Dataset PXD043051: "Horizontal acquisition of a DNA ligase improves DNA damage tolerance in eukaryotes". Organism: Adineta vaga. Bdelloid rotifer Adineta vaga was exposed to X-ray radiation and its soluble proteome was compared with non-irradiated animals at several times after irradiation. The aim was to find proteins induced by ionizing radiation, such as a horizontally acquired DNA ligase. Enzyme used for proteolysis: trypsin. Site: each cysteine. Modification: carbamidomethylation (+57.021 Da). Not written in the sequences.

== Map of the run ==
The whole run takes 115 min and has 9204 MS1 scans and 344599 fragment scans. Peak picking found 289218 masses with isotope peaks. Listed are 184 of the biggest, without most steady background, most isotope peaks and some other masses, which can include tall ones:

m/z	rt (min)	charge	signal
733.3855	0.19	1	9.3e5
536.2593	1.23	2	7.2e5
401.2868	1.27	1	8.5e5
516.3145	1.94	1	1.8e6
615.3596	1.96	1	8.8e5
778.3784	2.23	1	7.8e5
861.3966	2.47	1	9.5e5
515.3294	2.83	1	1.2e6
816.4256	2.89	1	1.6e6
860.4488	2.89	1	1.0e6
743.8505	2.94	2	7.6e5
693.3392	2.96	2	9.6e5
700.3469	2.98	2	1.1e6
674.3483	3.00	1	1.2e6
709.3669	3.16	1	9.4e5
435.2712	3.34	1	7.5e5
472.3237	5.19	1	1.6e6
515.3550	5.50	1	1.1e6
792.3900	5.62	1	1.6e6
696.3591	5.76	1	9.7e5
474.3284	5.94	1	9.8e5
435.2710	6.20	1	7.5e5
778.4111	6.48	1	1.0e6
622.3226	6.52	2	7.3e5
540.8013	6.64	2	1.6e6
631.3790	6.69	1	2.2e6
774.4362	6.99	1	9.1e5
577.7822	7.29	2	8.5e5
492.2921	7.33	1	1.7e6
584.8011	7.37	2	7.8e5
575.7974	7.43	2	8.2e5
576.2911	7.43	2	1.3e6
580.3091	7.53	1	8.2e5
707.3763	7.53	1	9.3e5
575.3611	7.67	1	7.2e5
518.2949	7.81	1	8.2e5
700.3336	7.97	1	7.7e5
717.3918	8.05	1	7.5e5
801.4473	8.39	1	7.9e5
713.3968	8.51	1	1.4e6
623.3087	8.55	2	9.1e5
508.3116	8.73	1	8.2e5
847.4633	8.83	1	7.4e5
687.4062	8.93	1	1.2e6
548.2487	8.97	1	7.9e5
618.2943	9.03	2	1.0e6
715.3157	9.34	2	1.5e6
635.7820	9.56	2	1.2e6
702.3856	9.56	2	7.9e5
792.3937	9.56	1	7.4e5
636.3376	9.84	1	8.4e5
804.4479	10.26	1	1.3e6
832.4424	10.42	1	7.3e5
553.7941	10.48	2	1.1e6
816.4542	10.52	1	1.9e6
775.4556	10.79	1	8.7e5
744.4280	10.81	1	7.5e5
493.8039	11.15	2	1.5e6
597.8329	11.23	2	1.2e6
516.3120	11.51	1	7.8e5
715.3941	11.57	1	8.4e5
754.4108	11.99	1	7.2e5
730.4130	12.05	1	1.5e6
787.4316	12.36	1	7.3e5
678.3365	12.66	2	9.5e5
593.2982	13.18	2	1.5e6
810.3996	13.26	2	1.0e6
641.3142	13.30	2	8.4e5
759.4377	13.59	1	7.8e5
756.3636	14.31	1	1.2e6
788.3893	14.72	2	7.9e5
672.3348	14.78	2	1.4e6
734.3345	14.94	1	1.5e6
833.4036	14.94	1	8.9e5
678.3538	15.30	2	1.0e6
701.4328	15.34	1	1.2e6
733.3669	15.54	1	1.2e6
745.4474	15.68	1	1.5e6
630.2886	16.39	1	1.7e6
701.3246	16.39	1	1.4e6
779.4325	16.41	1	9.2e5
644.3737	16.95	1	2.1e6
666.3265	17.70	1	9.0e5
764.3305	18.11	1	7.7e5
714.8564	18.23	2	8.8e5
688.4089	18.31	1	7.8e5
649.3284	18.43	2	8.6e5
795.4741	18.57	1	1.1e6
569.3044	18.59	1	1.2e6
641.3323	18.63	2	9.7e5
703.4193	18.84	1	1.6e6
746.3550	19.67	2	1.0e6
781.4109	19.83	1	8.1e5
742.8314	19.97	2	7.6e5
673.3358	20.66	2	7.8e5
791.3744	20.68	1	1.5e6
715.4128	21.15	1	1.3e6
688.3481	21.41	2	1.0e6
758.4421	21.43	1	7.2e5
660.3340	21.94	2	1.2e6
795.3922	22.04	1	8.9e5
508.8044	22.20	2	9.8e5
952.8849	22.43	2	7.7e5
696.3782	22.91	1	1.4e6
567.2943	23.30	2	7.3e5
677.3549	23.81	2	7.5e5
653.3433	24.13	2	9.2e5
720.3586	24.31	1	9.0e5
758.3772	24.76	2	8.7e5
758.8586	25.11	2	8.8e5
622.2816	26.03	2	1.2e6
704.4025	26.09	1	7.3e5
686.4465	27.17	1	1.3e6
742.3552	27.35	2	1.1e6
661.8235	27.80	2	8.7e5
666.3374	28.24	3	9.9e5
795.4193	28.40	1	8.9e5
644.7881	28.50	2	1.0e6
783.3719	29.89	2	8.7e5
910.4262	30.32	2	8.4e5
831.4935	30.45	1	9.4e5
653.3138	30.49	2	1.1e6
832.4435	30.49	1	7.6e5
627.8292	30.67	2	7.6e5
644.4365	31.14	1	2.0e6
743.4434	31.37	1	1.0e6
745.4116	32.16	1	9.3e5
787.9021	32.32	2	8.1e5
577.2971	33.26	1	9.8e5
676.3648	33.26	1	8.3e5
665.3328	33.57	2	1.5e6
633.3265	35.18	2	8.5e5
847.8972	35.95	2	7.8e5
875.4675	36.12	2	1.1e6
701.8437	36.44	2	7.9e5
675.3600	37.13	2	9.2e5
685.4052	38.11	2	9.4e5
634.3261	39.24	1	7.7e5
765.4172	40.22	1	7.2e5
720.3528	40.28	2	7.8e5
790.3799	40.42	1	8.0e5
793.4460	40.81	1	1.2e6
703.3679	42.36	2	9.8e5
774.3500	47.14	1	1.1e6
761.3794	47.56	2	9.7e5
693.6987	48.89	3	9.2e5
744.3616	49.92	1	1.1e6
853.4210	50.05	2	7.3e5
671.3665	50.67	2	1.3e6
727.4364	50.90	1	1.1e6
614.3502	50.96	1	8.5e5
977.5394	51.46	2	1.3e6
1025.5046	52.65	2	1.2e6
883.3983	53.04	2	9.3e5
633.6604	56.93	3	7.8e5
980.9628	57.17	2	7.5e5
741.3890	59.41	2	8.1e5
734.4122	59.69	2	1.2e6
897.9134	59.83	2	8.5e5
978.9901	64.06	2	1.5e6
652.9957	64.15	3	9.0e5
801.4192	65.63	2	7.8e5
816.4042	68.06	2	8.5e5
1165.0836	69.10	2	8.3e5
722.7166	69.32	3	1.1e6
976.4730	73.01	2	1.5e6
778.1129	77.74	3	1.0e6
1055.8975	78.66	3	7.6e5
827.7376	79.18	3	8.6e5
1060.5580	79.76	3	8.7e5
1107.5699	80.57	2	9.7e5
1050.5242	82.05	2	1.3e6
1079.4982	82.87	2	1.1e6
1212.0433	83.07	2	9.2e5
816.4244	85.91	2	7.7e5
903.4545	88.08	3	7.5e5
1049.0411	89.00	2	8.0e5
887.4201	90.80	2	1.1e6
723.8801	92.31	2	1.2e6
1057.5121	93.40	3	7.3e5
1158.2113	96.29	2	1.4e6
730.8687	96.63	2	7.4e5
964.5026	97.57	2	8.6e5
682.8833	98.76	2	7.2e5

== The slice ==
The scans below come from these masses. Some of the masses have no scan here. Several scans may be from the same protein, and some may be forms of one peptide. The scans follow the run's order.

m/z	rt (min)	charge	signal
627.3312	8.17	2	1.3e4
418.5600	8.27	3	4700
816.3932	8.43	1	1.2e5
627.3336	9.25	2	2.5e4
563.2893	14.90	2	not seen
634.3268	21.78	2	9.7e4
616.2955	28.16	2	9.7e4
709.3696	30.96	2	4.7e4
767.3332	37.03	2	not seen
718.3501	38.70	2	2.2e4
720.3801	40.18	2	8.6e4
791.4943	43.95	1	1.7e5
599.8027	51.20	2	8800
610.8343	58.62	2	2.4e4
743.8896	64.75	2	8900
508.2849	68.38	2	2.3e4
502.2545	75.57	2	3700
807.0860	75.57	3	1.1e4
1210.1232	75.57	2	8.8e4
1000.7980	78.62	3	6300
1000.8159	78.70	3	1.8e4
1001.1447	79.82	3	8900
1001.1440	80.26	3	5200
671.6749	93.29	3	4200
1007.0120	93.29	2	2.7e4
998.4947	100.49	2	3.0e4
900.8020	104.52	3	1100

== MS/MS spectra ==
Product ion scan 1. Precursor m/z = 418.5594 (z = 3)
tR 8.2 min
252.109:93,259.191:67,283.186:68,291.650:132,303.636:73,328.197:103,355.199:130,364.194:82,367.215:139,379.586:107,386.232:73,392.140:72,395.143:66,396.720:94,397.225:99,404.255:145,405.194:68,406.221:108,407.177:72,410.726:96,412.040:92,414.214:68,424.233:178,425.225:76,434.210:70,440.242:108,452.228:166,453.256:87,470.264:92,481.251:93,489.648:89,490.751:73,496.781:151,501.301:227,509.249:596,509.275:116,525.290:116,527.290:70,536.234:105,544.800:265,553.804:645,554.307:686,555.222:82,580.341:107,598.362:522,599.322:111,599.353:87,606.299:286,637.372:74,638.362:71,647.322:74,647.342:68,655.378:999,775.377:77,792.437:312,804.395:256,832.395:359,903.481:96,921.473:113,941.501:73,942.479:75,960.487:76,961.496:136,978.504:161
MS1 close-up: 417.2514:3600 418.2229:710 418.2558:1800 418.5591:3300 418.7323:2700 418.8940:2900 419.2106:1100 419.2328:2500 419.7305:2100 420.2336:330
Plausible peptides:
* FGGLSHGPPEKK (99%)
Assignments: y6^2 at 328.197 | int. PEK at 355.199 | y7^2 at 396.720 | y3 at 404.255 | y8^2 at 440.242 | y9^2 at 496.781 | y4 at 501.301 | y10^2 at 525.290 | y11-H2O^2 at 544.800 | y11^2 at 553.804 | y11^2 isotope at 554.307 | y5-H2O at 580.341 | y5 at 598.362 | y6-H2O at 637.372 | y6-NH3 at 638.362 | y6 at 655.378 | y7 at 792.437 | b9-H2O at 832.395

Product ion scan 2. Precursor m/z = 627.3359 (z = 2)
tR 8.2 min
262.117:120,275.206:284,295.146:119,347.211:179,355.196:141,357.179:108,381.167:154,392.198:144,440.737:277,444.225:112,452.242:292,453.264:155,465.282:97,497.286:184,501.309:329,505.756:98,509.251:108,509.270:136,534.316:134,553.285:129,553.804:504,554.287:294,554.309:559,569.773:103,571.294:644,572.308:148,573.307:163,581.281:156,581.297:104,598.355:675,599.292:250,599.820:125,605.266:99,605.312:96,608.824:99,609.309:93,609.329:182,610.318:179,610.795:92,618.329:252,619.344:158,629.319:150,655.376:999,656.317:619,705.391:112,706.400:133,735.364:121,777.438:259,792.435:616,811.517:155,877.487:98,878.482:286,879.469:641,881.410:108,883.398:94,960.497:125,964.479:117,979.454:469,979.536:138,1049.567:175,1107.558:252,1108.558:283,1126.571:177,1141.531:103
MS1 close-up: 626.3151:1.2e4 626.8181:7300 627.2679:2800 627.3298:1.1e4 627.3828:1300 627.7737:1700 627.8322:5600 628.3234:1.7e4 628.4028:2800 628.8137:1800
The same neutral mass as scan 1, in a different charge state and at about the same time. Recurring here: scan 1's y4, y5, y6, y7 and y11^2.
Plausible peptides:
* FGGLSHGPPEKK (99%)
Assignments: b3 at 262.117 | y2 at 275.206 | int. PEK at 355.196 | b5-H2O at 444.225 | y4 at 501.309 | y11^2 at 553.804 | b11^2 at 554.287 | y11^2 isotope at 554.309 | a6 at 571.294 | b6-H2O at 581.281 | y5 at 598.355 | b6 at 599.292 | parent-H2O^2 at 618.329 | y6 at 655.376 | b7 at 656.317 | b8-H2O at 735.364 | y7 at 792.435 | y8 at 879.469 | b10 at 979.454 | y10 at 1049.567 | b11 at 1107.558 | b11 isotope at 1108.558

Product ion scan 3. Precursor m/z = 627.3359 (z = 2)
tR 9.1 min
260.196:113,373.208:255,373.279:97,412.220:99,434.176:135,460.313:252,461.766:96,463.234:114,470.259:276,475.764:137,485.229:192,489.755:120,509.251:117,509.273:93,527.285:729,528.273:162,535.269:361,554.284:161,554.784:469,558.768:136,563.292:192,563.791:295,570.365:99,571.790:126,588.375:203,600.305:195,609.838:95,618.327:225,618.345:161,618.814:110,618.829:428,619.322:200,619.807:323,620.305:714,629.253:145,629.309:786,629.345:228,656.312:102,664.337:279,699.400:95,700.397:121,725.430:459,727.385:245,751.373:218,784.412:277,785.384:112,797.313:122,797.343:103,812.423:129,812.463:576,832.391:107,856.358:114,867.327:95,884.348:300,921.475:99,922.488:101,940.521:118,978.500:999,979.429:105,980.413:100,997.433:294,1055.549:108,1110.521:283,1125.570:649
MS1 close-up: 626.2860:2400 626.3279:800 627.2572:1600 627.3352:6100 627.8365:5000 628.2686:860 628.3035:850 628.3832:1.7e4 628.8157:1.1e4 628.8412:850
Plausible peptides:
* KFGGLSHGPPEK (99%)
Assignments: y3 at 373.208 | y4 at 470.259 | b10^2 at 489.755 | y5-H2O at 509.273 | y5 at 527.285 | b11^2 at 554.284 | y11-NH3^2 at 554.784 | y11^2 at 563.292 | parent-H2O^2 at 618.327 | parent-NH3^2 at 618.829 | y6 at 664.337 | b7 at 727.385 | y7 at 751.373 | b8 at 784.412 | y9 at 921.475 | b10 at 978.500 | y11 at 1125.570

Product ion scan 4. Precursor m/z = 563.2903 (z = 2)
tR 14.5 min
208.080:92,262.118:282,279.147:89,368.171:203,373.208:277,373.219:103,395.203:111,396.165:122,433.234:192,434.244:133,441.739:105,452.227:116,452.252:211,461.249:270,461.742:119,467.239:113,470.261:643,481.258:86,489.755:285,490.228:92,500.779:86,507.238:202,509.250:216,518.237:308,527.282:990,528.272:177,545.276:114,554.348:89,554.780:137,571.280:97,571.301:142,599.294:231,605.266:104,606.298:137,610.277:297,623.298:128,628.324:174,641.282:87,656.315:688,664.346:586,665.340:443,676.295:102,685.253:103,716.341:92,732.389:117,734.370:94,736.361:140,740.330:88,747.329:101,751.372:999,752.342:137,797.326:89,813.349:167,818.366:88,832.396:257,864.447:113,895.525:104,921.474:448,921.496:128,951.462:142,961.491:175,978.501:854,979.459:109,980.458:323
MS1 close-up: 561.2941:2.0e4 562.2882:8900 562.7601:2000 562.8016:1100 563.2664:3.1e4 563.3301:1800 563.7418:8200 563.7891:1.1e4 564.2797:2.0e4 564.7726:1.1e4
Against scan 1, this peptide measures about 128.09 Da lighter. Moved by the same mass, divided by the ion's charge: scan 1's y4 to 373.208 (y3 here), y5 to 470.261 (y4 here), y6 to 527.282 (y5 here), y7 to 664.346 (y6 here), y11^2 to 489.755 (y10^2 here).
Plausible peptides:
* FGGLSHGPPEK (99%)
Assignments: b3 at 262.118 | y3 at 373.208 | int. GLSH at 395.203 | y4-H2O at 452.252 | y4 at 470.261 | y10^2 at 489.755 | y5 at 527.282 | parent-NH3^2 at 554.780 | a6 at 571.301 | b6 at 599.294 | a7 at 628.324 | b7 at 656.315 | y6 at 664.346 | y7 at 751.372 | y9 at 921.474 | a10 at 951.462 | y10 at 978.501 | b10 at 979.459

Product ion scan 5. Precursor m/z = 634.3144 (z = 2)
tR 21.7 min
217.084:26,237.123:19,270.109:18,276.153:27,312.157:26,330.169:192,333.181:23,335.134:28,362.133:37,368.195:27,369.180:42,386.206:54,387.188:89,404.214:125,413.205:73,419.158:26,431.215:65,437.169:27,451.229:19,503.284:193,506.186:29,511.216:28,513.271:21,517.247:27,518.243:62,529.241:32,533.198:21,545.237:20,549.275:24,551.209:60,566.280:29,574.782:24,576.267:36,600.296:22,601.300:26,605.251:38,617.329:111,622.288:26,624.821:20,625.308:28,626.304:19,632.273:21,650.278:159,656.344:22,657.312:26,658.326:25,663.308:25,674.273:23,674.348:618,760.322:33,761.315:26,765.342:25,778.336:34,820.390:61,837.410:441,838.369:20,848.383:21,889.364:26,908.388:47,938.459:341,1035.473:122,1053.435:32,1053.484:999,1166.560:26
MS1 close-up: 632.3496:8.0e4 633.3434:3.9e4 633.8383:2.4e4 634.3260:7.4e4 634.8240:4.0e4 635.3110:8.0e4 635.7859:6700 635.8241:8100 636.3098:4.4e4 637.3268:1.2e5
Plausible peptides:
* TIDTYGNVQEK (99%)
Assignments: int. DT at 217.084 | y2 at 276.153 | b3-H2O at 312.157 | b3 at 330.169 | int. YGN at 335.134 | y3-H2O at 386.206 | y3-NH3 at 387.188 | y3 at 404.214 | b4-H2O at 413.205 | b4 at 431.215 | int. DTYG at 437.169 | y4 at 503.284 | y9-H2O^2 at 518.243 | y10-H2O^2 at 574.782 | b5-H2O at 576.267 | y5-NH3 at 600.296 | y5 at 617.329 | parent-H2O^2 at 625.308 | y6-H2O at 656.344 | y6 at 674.348 | b7 at 765.342 | y7-NH3 at 820.390 | y7 at 837.410 | y8 at 938.459 | y9-H2O at 1035.473 | y9 at 1053.484 | y10 at 1166.560

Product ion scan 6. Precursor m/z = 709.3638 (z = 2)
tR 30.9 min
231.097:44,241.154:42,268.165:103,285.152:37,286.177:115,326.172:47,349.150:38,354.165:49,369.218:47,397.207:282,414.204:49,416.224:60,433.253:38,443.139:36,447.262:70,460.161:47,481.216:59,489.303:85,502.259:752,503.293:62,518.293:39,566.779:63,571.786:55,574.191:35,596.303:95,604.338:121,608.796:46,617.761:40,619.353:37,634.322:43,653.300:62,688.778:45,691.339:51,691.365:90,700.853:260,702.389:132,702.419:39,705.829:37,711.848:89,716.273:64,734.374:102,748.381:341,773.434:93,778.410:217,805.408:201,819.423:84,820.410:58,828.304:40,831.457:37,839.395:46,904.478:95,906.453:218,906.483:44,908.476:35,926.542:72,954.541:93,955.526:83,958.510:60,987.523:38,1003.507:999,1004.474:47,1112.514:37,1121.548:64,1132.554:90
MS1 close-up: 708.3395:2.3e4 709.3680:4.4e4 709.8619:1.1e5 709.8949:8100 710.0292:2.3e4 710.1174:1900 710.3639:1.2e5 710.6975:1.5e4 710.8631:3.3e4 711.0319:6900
Plausible peptides:
* ALTEPSAGSDAASIK (99%)
Assignments: int. TE at 231.097 | b3-H2O at 268.165 | b3 at 286.177 | b4-H2O at 397.207 | y5 at 489.303 | y11^2 at 502.259 | y12^2 at 566.779 | y6 at 604.338 | y13-NH3^2 at 608.796 | y7 at 691.365 | parent-NH3^2 at 700.853 | y8 at 748.381 | y9 at 819.423 | y10 at 906.453 | y11 at 1003.507 | y12 at 1132.554

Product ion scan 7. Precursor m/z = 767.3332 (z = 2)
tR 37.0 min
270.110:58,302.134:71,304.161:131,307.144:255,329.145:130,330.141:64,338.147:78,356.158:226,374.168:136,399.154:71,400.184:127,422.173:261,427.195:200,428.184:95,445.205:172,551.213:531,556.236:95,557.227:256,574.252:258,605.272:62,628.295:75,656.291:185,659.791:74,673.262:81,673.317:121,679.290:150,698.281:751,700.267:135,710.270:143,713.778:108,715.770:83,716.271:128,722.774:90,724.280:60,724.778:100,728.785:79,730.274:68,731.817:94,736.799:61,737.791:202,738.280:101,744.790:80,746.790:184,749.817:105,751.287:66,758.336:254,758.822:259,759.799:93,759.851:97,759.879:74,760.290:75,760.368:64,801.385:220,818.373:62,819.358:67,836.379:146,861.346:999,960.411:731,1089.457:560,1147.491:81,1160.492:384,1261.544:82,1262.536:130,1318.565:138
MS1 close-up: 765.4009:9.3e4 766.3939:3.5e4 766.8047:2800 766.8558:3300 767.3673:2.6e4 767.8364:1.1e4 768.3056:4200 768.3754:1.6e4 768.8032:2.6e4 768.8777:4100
Plausible peptides:
* ASNTAEVYFEDCK (99%)
Assignments: int. TAE at 302.134 | y2 at 307.144 | b4-H2O at 356.158 | b4 at 374.168 | y3 at 422.173 | b5-H2O at 427.195 | b5 at 445.205 | y4 at 551.213 | b6-H2O at 556.236 | b6-NH3 at 557.227 | b6 at 574.252 | b7-NH3 at 656.291 | b7 at 673.317 | y11-H2O^2 at 679.290 | y5 at 698.281 | y12^2 at 731.817 | parent-NH3^2 at 758.822 | b8-H2O at 818.373 | b8-NH3 at 819.358 | b8 at 836.379 | y6 at 861.346 | y7 at 960.411 | y8 at 1089.457 | y9 at 1160.492 | y10 at 1261.544

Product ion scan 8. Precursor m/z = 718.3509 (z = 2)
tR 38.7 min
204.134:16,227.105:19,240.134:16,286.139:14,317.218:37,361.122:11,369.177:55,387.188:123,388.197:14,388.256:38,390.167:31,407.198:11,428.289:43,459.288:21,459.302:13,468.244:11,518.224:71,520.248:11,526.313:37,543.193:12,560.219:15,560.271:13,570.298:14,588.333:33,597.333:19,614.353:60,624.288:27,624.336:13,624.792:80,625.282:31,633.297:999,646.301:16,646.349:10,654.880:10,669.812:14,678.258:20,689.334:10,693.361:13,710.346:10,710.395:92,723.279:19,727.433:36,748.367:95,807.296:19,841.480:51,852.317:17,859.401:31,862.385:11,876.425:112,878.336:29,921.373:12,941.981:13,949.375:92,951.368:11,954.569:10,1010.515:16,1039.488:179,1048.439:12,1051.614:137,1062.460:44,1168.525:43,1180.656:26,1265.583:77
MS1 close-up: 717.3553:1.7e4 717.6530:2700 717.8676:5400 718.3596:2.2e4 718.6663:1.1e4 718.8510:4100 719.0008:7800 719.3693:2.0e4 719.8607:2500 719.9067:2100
Plausible peptides:
* GIPEYQCEAAIGK (99%)
Assignments: y2 at 204.134 | int. PE at 227.105 | y3 at 317.218 | y4 at 388.256 | int. PEY at 390.167 | y5 at 459.288 | int. PEYQ at 518.224 | y9^2 at 520.248 | b5 at 560.271 | y6 at 588.333 | y11-H2O^2 at 624.288 | y11^2 at 633.297 | int. PEYQC at 678.258 | y7 at 748.367 | int. PEYQCE at 807.296 | y8-NH3 at 859.401 | y8 at 876.425 | y9 at 1039.488 | b9 at 1048.439 | y10 at 1168.525 | y11 at 1265.583

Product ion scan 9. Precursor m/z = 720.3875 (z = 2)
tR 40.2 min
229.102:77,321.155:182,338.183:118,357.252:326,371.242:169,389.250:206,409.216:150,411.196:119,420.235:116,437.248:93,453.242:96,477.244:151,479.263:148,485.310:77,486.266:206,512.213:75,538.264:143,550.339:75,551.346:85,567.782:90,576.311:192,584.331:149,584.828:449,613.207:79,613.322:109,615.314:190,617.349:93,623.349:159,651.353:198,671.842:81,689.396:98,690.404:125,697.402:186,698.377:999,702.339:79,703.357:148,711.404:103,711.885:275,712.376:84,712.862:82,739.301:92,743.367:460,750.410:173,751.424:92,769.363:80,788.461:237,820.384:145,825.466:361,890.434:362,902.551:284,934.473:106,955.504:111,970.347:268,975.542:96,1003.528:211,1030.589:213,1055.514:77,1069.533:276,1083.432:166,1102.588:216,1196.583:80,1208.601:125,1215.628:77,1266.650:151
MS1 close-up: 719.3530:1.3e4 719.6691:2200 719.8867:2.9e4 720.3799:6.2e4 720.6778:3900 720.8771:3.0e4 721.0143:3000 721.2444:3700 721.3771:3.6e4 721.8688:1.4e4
Plausible peptides:
* TIRDEQFIVYR (99%)
Assignments: y2-NH3 at 321.155 | y2 at 338.183 | b3 at 371.242 | y3 at 437.248 | b4 at 486.266 | y4 at 550.339 | y9^2 at 613.322 | b5 at 615.314 | y5 at 697.402 | parent-NH3^2 at 711.885 | b6 at 743.367 | y6 at 825.466 | b7 at 890.434 | b8 at 1003.528 | y8 at 1069.533 | b9 at 1102.588 | y9-NH3 at 1208.601
Likely also present: ASIHEIVLVGGSTR/2 at m/z 719.91, with y5 at 477.244 | b5 at 538.264 | y6 at 576.311 | y7 at 689.396 | y8 at 788.461 | y10 at 1030.589

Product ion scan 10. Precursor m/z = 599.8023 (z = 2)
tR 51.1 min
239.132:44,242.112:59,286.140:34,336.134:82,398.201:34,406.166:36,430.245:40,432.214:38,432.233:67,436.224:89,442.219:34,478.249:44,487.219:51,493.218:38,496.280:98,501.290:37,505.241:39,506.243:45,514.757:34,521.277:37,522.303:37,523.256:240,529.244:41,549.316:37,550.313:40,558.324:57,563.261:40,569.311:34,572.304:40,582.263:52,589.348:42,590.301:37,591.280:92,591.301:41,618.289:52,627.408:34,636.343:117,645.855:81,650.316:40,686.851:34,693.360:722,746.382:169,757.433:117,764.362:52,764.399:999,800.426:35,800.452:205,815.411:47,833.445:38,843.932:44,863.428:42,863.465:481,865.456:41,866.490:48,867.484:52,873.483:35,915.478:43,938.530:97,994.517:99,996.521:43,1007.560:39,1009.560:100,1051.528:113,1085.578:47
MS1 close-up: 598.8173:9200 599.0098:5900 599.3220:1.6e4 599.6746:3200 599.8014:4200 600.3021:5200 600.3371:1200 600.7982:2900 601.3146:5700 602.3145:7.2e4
Plausible peptides:
* FGMVAGLSGTMK (99%)
Assignments: b3 at 336.134 | y9^2 at 432.233 | y4 at 436.224 | a5 at 478.249 | y5-H2O at 505.241 | b5 at 506.243 | y5 at 523.256 | b6 at 563.261 | parent-NH3^2 at 591.280 | y6 at 636.343 | y7 at 693.360 | y8-H2O at 746.382 | y8 at 764.399 | y9 at 863.465 | y10 at 994.517 | y11 at 1051.528

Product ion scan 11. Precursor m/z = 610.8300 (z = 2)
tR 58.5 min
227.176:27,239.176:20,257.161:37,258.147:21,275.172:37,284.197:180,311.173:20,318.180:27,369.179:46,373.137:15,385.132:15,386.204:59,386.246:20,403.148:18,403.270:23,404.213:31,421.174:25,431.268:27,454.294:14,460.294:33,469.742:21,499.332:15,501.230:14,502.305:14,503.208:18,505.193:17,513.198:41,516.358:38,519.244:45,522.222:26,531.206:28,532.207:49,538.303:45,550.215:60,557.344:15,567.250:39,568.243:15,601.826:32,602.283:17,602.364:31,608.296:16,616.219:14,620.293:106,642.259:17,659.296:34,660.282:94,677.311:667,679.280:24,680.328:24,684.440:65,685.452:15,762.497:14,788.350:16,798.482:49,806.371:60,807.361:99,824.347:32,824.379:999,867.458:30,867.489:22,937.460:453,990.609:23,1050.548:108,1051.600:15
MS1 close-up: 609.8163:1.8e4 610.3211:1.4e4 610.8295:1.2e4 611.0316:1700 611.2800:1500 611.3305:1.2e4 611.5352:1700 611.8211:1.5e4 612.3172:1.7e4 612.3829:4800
Plausible peptides:
* GILLFGTDEQK (99%)
Assignments: int. IL at 227.176 | y2-H2O at 257.161 | y2-NH3 at 258.147 | y2 at 275.172 | b3 at 284.197 | int. LFG at 318.180 | int. DEQ at 373.137 | y3-H2O at 386.204 | int. GTDE at 403.148 | y3 at 404.213 | int. FGTD at 421.174 | int. LLFG at 431.268 | y4-H2O at 501.230 | y4 at 519.244 | parent-H2O^2 at 601.826 | y5-H2O at 602.283 | y5 at 620.293 | y6-H2O at 659.296 | y6-NH3 at 660.282 | y6 at 677.311 | y7-H2O at 806.371 | y7-NH3 at 807.361 | y7 at 824.379 | y8 at 937.460 | y9 at 1050.548

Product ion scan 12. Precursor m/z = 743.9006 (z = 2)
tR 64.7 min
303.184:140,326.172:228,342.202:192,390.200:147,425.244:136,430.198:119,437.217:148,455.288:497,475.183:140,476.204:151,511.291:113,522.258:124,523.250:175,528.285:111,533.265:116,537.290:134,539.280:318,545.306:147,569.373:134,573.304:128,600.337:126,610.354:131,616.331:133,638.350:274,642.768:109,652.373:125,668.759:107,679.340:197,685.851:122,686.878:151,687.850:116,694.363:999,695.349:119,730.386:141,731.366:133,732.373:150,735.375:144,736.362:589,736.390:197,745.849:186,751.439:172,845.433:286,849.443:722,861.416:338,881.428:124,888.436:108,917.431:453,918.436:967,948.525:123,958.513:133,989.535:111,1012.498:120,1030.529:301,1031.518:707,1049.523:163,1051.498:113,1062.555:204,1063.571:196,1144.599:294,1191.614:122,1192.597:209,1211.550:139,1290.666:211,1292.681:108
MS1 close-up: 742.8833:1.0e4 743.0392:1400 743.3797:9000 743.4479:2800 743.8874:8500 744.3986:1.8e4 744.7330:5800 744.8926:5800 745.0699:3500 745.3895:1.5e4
Plausible peptides:
* VPVENVLGGVGN(deam)GFK (95%)
Assignments: int. PVE at 326.172 | b4 at 425.244 | a5 at 511.291 | b5-NH3 at 522.258 | y5 at 523.250 | b5 at 539.280 | a6 at 610.354 | b6 at 638.350 | y7 at 679.340 | y14-NH3^2 at 685.851 | y14^2 at 694.363 | y8 at 736.362 | b7 at 751.439 | y9 at 849.443 | y11 at 1062.555 | y13 at 1290.666

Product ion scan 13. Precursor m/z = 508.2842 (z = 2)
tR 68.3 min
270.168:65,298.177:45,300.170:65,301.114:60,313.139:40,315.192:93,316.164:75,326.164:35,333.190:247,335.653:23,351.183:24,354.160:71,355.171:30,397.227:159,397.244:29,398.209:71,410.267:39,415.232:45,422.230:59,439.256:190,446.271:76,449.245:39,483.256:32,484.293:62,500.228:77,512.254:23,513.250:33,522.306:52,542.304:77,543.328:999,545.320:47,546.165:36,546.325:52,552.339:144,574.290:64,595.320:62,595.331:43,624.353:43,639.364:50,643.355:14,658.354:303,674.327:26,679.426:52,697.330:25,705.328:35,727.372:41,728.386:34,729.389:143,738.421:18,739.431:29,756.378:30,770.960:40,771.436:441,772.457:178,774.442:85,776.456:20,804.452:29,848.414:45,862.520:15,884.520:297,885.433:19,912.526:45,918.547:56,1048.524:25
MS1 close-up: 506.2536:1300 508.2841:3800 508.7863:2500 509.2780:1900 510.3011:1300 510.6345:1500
Plausible peptides:
* MLIDPIWK (98%)
Assignments: int. IW at 300.170 | y2-NH3 at 316.164 | y2 at 333.190 | int. LIDP at 439.256 | y3 at 446.271 | y4 at 543.328 | y5 at 658.354 | y6 at 771.436 | y7 at 884.520

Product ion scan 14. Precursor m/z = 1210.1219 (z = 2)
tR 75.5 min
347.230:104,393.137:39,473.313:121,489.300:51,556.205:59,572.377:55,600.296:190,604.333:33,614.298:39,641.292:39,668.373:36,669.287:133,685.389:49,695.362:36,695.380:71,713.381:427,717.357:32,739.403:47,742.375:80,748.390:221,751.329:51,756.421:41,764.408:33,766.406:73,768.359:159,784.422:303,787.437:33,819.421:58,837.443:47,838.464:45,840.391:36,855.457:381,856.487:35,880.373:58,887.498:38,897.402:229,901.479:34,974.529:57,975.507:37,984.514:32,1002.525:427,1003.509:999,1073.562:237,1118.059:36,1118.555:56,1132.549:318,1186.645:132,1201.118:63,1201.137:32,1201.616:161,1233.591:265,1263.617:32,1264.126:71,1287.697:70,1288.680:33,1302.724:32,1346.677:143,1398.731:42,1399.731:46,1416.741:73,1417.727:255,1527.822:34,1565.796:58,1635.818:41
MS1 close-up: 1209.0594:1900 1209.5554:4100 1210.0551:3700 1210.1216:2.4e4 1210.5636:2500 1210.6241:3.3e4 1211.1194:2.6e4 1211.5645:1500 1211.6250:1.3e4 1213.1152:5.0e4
Against scan 6, this peptide measures about 1001.52 Da heavier. Recurring here: scan 6's y5, y6, y8, y9, y11 and y12. Shifted by that mass: that scan's b3 to 1287.697 (b13 here).
Plausible peptides:
* LASGE(me)QLAAFALTEPSAGSDAASIK (85%)
* anything else (15%)
Assignments: y3 at 347.230 | y5 at 489.300 | b6 at 600.296 | y6 at 604.333 | a7 at 685.389 | b7-H2O at 695.380 | b7 at 713.381 | y8 at 748.390 | a8 at 756.421 | b8-H2O at 766.406 | b8 at 784.422 | y9 at 819.421 | b9-H2O at 837.443 | b9 at 855.457 | y19-H2O^2 at 901.479 | a10 at 974.529 | b10-H2O at 984.514 | b10 at 1002.525 | y11 at 1003.509 | b11 at 1073.562 | y23^2 at 1118.059 | y23^2 isotope at 1118.555 | y12 at 1132.549 | b12 at 1186.645 | parent-H2O^2 at 1201.118 | parent-NH3^2 at 1201.616 | y13 at 1233.591 | b13 at 1287.697 | y14 at 1346.677 | b14-H2O at 1398.731 | b14-NH3 at 1399.731 | b14 at 1416.741 | y15 at 1417.727 | y17 at 1635.818

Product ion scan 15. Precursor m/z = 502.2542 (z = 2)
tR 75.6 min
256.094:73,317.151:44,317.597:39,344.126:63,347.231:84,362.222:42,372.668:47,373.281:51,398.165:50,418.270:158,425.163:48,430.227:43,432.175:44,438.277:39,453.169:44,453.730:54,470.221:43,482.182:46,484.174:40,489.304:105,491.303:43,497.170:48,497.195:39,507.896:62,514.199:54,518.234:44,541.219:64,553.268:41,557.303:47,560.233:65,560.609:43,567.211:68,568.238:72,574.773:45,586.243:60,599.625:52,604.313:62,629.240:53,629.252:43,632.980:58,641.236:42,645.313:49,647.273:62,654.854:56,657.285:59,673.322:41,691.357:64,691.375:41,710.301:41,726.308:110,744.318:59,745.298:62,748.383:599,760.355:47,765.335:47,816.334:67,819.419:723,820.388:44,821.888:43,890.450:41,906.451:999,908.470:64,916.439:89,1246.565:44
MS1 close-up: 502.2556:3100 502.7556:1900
Relative to scan 6, this peptide measures about 414.22 Da lighter. Recurring here: scan 6's y5, y7, y8, y9 and y10.
Plausible peptides:
* PSAGSDAASIK (99%)
Assignments: y3 at 347.231 | y4 at 418.270 | y10^2 at 453.730 | y5 at 489.304 | b6-H2O at 497.195 | b7-H2O at 568.238 | b7 at 586.243 | b8 at 657.285 | y7 at 691.357 | b9-H2O at 726.308 | b9 at 744.318 | y8 at 748.383 | y9 at 819.419 | y10 at 906.451

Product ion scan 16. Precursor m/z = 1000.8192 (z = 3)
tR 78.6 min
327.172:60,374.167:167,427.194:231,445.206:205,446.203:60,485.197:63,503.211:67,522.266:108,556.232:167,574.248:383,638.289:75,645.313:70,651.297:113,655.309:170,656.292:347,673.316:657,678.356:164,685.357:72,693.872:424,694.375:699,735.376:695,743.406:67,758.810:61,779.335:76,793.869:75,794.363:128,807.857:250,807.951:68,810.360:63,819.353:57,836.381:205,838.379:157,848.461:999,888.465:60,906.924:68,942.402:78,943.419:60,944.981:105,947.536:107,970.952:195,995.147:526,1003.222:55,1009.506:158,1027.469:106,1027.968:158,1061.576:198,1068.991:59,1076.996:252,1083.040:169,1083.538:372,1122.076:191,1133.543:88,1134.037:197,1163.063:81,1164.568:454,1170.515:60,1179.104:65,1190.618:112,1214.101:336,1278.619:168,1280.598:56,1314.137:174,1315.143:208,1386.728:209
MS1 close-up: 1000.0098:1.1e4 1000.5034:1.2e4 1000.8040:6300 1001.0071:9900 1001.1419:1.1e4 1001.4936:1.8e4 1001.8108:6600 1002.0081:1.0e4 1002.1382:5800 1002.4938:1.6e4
Compared with scan 7, this peptide measures about 1466.78 Da heavier. Shared peaks include that scan's b4, b5, b6, b7 and b8.
Plausible peptides:
* ASNTAEVYFEDCKVPVENVLGGVGNGFK (99%)
Assignments: b4 at 374.167 | b5-H2O at 427.194 | b5 at 445.206 | y5 at 522.266 | b6-H2O at 556.232 | b6 at 574.248 | b7-H2O at 655.309 | b7-NH3 at 656.292 | b7 at 673.316 | y7 at 678.356 | y14-NH3^2 at 685.357 | y14^2 at 693.872 | y14^2 isotope at 694.375 | y8 at 735.376 | y15^2 at 743.406 | b14^2 at 807.857 | b8-NH3 at 819.353 | b8 at 836.381 | y9 at 848.461 | y18^2 at 944.981 | y10 at 947.536 | parent-NH3^3 at 995.147 | y19^2 at 1009.506 | b18^2 at 1027.469 | b18^2 isotope at 1027.968 | y11 at 1061.576 | b19^2 at 1076.996 | y20^2 at 1083.040 | y20^2 isotope at 1083.538 | b20^2 at 1133.543 | b20^2 isotope at 1134.037 | y21^2 at 1164.568 | y12 at 1190.618 | y22^2 at 1214.101 | y23^2 at 1278.619 | y24^2 at 1314.137 | y14 at 1386.728

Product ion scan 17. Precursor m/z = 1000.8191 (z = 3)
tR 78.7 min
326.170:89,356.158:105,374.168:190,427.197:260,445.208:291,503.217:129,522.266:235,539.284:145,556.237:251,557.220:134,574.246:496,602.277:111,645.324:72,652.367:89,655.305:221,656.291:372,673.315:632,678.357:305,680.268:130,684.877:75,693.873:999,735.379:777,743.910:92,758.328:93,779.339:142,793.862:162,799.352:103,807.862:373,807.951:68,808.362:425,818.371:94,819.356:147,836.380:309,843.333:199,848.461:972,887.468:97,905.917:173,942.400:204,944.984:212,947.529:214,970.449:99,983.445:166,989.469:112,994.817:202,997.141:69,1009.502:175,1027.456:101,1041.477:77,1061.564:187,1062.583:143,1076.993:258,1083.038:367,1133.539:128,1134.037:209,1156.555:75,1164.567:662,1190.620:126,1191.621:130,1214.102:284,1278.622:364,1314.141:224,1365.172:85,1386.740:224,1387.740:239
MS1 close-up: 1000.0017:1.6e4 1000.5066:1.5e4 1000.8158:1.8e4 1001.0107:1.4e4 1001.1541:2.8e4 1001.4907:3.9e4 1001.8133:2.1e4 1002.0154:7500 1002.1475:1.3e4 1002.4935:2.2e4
The same precursor as scan 16 and at about the same time. The peaks in common include scan 16's y14^2, y18^2, y19^2, y20^2, y21^2, y22^2, y23^2 and y24^2.
Plausible peptides:
* ASNTAEVYFEDCKVPVENVLGGVGNGFK (99%)
Assignments: int. PVE at 326.170 | b4-H2O at 356.158 | b4 at 374.168 | b5-H2O at 427.197 | b5 at 445.208 | y5 at 522.266 | int. PVENV at 539.284 | b6-H2O at 556.237 | b6-NH3 at 557.220 | b6 at 574.246 | a7 at 645.324 | int. PVENVL at 652.367 | b7-H2O at 655.305 | b7-NH3 at 656.291 | b7 at 673.315 | y7 at 678.357 | y14^2 at 693.873 | y8 at 735.379 | b13^2 at 758.328 | b14-NH3^2 at 799.352 | b14^2 at 807.862 | b14^2 isotope at 808.362 | b8-H2O at 818.371 | b8-NH3 at 819.356 | b8 at 836.380 | y9 at 848.461 | y17^2 at 887.468 | b16^2 at 905.917 | y18^2 at 944.984 | y10 at 947.529 | b17^2 at 970.449 | b9 at 983.445 | parent-H2O^3 at 994.817 | y19^2 at 1009.502 | b18^2 at 1027.456 | y11 at 1061.564 | b19^2 at 1076.993 | y20^2 at 1083.038 | b20^2 at 1133.539 | b20^2 isotope at 1134.037 | y21^2 at 1164.567 | y12 at 1190.620 | y12 isotope at 1191.621 | y22^2 at 1214.102 | y23^2 at 1278.622 | y24^2 at 1314.141 | y14 at 1386.740 | y14 isotope at 1387.740

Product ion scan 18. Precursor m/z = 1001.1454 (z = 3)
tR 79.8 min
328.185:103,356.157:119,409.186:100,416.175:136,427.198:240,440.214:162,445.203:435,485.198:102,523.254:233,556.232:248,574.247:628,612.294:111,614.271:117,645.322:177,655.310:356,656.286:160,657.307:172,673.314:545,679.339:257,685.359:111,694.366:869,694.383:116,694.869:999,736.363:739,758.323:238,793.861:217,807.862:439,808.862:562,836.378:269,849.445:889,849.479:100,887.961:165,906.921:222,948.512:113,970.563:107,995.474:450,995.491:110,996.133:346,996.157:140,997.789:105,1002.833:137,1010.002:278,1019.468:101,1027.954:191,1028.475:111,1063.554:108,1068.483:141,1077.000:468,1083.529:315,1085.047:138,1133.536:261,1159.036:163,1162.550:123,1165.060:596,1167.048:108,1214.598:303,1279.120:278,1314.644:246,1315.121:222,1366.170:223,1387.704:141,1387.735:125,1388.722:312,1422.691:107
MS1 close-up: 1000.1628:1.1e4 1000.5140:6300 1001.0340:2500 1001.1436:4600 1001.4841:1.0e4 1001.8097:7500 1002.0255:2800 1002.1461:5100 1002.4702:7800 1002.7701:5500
Against scan 16, this peptide measures about 0.98 Da heavier. Shared peaks include scan 16's b5, b6, b7, b8, b14^2, b19^2 and b20^2. Moved by the same mass: scan 16's y5 to 523.254, y7 to 679.339, y8 to 736.363, y9 to 849.445, y10 to 948.512.
Plausible peptides:
* ASNTAEVYFEDCKVPVENVLGGVGN(deam)GFK (95%)
Assignments: b4-H2O at 356.157 | int. NTAE at 416.175 | b5-H2O at 427.198 | int. PVEN at 440.214 | b5 at 445.203 | y5 at 523.254 | b6-H2O at 556.232 | b6 at 574.247 | a7 at 645.322 | b7-H2O at 655.310 | b7-NH3 at 656.286 | b7 at 673.314 | y7 at 679.339 | y14-H2O^2 at 685.359 | y14^2 at 694.366 | y14^2 isotope at 694.869 | y8 at 736.363 | b13^2 at 758.323 | b14^2 at 807.862 | b8 at 836.378 | y9 at 849.445 | y17^2 at 887.961 | y10 at 948.512 | parent-NH3^3 at 995.474 | y19^2 at 1010.002 | b19-NH3^2 at 1068.483 | b19^2 at 1077.000 | y20^2 at 1083.529 | b20^2 at 1133.536 | y21^2 at 1165.060 | y22^2 at 1214.598 | y23^2 at 1279.120 | y24^2 at 1314.644 | y14 at 1387.735

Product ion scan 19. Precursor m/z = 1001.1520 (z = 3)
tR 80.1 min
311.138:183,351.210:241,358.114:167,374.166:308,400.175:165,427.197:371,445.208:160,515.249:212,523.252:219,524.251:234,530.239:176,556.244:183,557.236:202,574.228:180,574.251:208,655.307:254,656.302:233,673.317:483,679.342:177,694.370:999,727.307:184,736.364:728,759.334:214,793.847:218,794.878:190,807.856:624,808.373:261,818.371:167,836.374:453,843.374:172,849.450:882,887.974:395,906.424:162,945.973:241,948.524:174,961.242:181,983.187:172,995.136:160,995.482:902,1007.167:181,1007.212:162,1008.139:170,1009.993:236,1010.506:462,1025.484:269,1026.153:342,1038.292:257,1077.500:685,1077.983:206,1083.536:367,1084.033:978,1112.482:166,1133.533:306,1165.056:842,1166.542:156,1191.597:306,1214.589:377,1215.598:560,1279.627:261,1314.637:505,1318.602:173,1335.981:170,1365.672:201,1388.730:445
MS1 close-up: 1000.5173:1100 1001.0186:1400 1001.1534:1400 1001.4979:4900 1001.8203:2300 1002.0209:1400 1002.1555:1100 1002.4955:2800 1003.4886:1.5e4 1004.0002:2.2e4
The same precursor as scan 18 and at about the same time. The peaks in common include that scan's y10, y14^2, y17^2, y19^2, y20^2, y21^2, y22^2 and y24^2.
Plausible peptides:
* ASNTAEVYFEDCKVPVENVLGGVGN(deam)GFK (95%)
Assignments: int. YF at 311.138 | b4 at 374.166 | b5-H2O at 427.197 | b5 at 445.208 | y5 at 523.252 | b6-H2O at 556.244 | b6 at 574.251 | b7-H2O at 655.307 | b7 at 673.317 | y7 at 679.342 | y14^2 at 694.370 | y8 at 736.364 | b14^2 at 807.856 | b8-H2O at 818.371 | b8 at 836.374 | y9 at 849.450 | y17^2 at 887.974 | y10 at 948.524 | parent-H2O^3 at 995.136 | parent-NH3^3 at 995.482 | y19^2 at 1009.993 | y20^2 at 1083.536 | b10 at 1112.482 | b20^2 at 1133.533 | y21^2 at 1165.056 | y12 at 1191.597 | y22^2 at 1214.589 | y24^2 at 1314.637

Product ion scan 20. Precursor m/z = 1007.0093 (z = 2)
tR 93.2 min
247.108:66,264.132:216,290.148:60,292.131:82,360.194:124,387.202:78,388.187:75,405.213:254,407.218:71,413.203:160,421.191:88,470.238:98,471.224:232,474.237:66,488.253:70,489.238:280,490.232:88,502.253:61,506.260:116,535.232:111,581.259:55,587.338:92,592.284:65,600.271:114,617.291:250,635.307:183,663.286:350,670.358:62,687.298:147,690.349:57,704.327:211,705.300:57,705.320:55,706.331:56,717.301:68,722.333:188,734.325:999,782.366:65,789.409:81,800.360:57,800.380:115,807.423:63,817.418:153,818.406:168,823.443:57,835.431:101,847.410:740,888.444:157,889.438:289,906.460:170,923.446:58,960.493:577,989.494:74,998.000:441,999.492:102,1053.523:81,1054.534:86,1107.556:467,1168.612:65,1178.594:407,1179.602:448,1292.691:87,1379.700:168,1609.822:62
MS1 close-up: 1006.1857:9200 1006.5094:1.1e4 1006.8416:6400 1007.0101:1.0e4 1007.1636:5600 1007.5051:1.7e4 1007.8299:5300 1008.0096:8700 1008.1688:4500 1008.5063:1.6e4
Plausible peptides:
* QYITESLAFLLAQNMDR (99%)
Assignments: a2 at 264.132 | y2 at 290.148 | b2 at 292.131 | b3-H2O at 387.202 | b3-NH3 at 388.187 | b3 at 405.213 | y3 at 421.191 | b4-H2O at 488.253 | b4-NH3 at 489.238 | b4 at 506.260 | y4 at 535.232 | b5-H2O at 617.291 | b5 at 635.307 | y5 at 663.286 | b6-H2O at 704.327 | b6-NH3 at 705.300 | y6-NH3 at 717.301 | b6 at 722.333 | y6 at 734.325 | a7 at 807.423 | b7-H2O at 817.418 | b7-NH3 at 818.406 | b7 at 835.431 | y7 at 847.410 | b8-H2O at 888.444 | b8-NH3 at 889.438 | b8 at 906.460 | y8 at 960.493 | parent-H2O^2 at 998.000 | b9 at 1053.523 | b9 isotope at 1054.534 | y9 at 1107.556 | y10 at 1178.594 | y10 isotope at 1179.602

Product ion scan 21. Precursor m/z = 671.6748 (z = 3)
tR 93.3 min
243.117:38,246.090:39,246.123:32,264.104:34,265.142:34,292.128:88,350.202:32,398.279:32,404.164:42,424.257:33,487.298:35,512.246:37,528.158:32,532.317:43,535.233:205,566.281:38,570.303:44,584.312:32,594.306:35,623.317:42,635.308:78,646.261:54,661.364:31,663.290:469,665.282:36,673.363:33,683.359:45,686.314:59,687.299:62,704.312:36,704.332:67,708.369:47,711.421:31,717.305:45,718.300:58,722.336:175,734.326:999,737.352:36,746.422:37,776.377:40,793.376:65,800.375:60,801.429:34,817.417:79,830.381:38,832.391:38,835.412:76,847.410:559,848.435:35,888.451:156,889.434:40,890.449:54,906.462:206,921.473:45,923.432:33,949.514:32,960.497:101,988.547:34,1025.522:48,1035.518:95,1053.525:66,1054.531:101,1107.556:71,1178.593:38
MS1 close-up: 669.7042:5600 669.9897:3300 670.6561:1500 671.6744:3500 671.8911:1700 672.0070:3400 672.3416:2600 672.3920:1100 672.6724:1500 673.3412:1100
Same neutral mass as scan 20, in a different charge state and at about the same time. The peaks in common include scan 20's b9, y4, y5, y6, y7, y8, y9 and y10.
Plausible peptides:
* QYITESLAFLLAQNMDR (99%)
Assignments: int. NM at 246.090 | b2 at 292.128 | y3-NH3 at 404.164 | y4 at 535.233 | b5 at 635.308 | y5-NH3 at 646.261 | y5 at 663.290 | b6-H2O at 704.332 | y6-NH3 at 717.305 | b6 at 722.336 | y6 at 734.326 | b7-H2O at 817.417 | y7-NH3 at 830.381 | b7 at 835.412 | y7 at 847.410 | b8-H2O at 888.451 | b8-NH3 at 889.434 | b8 at 906.462 | y8 at 960.497 | b9-H2O at 1035.518 | b9 at 1053.525 | y9 at 1107.556 | y10 at 1178.593

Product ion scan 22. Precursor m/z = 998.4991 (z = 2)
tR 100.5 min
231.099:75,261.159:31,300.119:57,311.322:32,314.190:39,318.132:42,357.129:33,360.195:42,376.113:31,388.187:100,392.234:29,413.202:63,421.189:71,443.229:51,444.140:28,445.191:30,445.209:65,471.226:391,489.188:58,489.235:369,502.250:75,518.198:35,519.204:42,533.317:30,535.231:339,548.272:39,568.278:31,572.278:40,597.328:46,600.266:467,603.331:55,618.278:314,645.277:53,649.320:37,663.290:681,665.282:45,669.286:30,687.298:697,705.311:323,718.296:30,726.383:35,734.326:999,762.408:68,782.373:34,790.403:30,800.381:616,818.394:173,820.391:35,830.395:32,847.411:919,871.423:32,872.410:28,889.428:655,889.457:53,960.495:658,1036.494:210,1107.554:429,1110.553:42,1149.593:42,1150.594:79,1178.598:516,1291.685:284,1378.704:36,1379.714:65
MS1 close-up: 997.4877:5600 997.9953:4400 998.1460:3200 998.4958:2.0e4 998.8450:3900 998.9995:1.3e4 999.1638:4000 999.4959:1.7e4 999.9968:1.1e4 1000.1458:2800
Relative to scan 21, the neutral mass is about 17.02 Da lighter. Shared peaks include that scan's y4, y5, y6, y7, y8, y9 and y10. Moved by the same mass: scan 21's b5 to 618.278, b6 to 705.311, b7 to 818.394, b8 to 889.428, b9 to 1036.494.
Plausible peptides:
* (pyro)-QYITESLAFLLAQNMDR (99%)
Assignments: int. TE at 231.099 | int. FL at 261.159 | int. TES-H2O at 300.119 | int. TES at 318.132 | a3 at 360.195 | b3 at 388.187 | y3 at 421.189 | b4-H2O at 471.226 | b4 at 489.235 | y4-NH3 at 518.198 | y4 at 535.231 | b5-H2O at 600.266 | b5 at 618.278 | y5-H2O at 645.277 | y5 at 663.290 | b6-H2O at 687.298 | b6 at 705.311 | y6 at 734.326 | a7 at 790.403 | b7-H2O at 800.381 | b7 at 818.394 | y7 at 847.411 | b8-H2O at 871.423 | b8-NH3 at 872.410 | b8 at 889.428 | y8 at 960.495 | b9 at 1036.494 | y9 at 1107.554 | b10 at 1149.593 | y10 at 1178.598 | y11 at 1291.685

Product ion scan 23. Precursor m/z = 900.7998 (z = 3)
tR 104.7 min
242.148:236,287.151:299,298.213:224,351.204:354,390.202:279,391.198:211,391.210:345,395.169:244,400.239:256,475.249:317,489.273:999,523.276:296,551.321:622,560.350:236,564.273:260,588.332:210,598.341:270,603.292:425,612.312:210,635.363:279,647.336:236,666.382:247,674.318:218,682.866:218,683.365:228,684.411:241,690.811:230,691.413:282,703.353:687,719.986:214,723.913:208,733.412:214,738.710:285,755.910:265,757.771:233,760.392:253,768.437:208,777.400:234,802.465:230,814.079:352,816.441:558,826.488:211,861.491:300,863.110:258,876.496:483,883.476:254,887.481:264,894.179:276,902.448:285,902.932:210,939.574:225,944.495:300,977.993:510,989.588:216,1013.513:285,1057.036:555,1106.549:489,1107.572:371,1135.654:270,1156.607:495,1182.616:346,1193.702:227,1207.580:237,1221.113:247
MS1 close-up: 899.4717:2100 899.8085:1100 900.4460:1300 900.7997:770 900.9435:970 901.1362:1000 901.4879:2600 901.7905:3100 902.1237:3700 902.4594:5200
Plausible peptides:
* LFEVVSAHDLAISICTGAHQSIGFK (99%)
Assignments: int. LAI at 298.213 | y3 at 351.204 | b3 at 390.202 | b4 at 489.273 | y10^2 at 523.276 | y5 at 551.321 | b5 at 588.332 | y11^2 at 603.292 | b13-H2O^2 at 682.866 | b13-H2O^2 isotope at 683.365 | y13^2 at 703.353 | y23^3 at 814.079 | y7 at 816.441 | y24^3 at 863.110 | b8 at 883.476 | y8 at 887.481 | y9 at 944.495 | y18^2 at 977.993 | y19^2 at 1013.513 | y20^2 at 1057.036 | y21^2 at 1106.549 | b11 at 1182.616

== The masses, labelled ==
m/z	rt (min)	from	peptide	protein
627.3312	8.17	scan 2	FGGLSHGPPEKK	a variant or close relative of Very long-chain specific acyl-CoA dehydrogenase, mitochondrial (A0A814AAQ1)
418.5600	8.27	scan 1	FGGLSHGPPEKK	a variant or close relative of Very long-chain specific acyl-CoA dehydrogenase, mitochondrial (A0A814AAQ1)
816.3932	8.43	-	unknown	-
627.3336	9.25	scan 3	KFGGLSHGPPEK	a variant or close relative of Very long-chain specific acyl-CoA dehydrogenase, mitochondrial (A0A814AAQ1)
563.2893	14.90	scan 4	FGGLSHGPPEK	a variant or close relative of Very long-chain specific acyl-CoA dehydrogenase, mitochondrial (A0A814AAQ1)
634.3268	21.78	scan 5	TIDTYGNVQEK	Very long-chain specific acyl-CoA dehydrogenase, mitochondrial (A0A814AAQ1)
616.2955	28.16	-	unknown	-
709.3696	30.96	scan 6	ALTEPSAGSDAASIK	Very long-chain specific acyl-CoA dehydrogenase, mitochondrial (A0A814AAQ1)
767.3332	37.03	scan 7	ASNTAEVYFEDCK	Very long-chain specific acyl-CoA dehydrogenase, mitochondrial (A0A814AAQ1)
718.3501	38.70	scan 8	GIPEYQCEAAIGK	Very long-chain specific acyl-CoA dehydrogenase, mitochondrial (A0A814AAQ1)
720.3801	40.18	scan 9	TIRDEQFIVYR	a variant or close relative of Very long-chain specific acyl-CoA dehydrogenase, mitochondrial (A0A814AAQ1)
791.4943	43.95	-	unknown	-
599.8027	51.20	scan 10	FGMVAGLSGTMK	Very long-chain specific acyl-CoA dehydrogenase, mitochondrial (A0A814AAQ1)
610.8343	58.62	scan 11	GILLFGTDEQK	Very long-chain specific acyl-CoA dehydrogenase, mitochondrial (A0A814AAQ1)
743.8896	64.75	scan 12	VPVENVLGGVGN(deam)GFK	Very long-chain specific acyl-CoA dehydrogenase, mitochondrial (A0A814AAQ1)
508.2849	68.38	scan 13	MLIDPIWK	Very long-chain specific acyl-CoA dehydrogenase, mitochondrial (A0A814AAQ1)
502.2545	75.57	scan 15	PSAGSDAASIK	Very long-chain specific acyl-CoA dehydrogenase, mitochondrial (A0A814AAQ1)
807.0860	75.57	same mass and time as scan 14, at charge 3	LASGE(me)QLAAFALTEPSAGSDAASIK	Very long-chain specific acyl-CoA dehydrogenase, mitochondrial (A0A814AAQ1)
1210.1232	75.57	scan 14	LASGE(me)QLAAFALTEPSAGSDAASIK	Very long-chain specific acyl-CoA dehydrogenase, mitochondrial (A0A814AAQ1)
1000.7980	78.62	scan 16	ASNTAEVYFEDCKVPVENVLGGVGNGFK	Very long-chain specific acyl-CoA dehydrogenase, mitochondrial (A0A814AAQ1)
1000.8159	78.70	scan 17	ASNTAEVYFEDCKVPVENVLGGVGNGFK	Very long-chain specific acyl-CoA dehydrogenase, mitochondrial (A0A814AAQ1)
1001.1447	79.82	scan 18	ASNTAEVYFEDCKVPVENVLGGVGN(deam)GFK	Very long-chain specific acyl-CoA dehydrogenase, mitochondrial (A0A814AAQ1)
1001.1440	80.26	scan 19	ASNTAEVYFEDCKVPVENVLGGVGN(deam)GFK	Very long-chain specific acyl-CoA dehydrogenase, mitochondrial (A0A814AAQ1)
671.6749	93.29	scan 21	QYITESLAFLLAQNMDR	Very long-chain specific acyl-CoA dehydrogenase, mitochondrial (A0A814AAQ1)
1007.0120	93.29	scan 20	QYITESLAFLLAQNMDR	Very long-chain specific acyl-CoA dehydrogenase, mitochondrial (A0A814AAQ1)
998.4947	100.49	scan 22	(pyro)-QYITESLAFLLAQNMDR	Very long-chain specific acyl-CoA dehydrogenase, mitochondrial (A0A814AAQ1)
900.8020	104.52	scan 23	LFEVVSAHDLAISICTGAHQSIGFK	Very long-chain specific acyl-CoA dehydrogenase, mitochondrial (A0A814AAQ1)

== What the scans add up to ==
- Scans 1, 2, 3, 4, 5, 6, 7, 8, 9, 10, 11, 12, 13, 14, 15, 16, 17, 18, 19, 20, 21, 22 and 23: 17 peptides of Very long-chain specific acyl-CoA dehydrogenase, mitochondrial (EDS130_LOCUS10205, A0A814AAQ1, Adineta ricciae) or of its close relatives.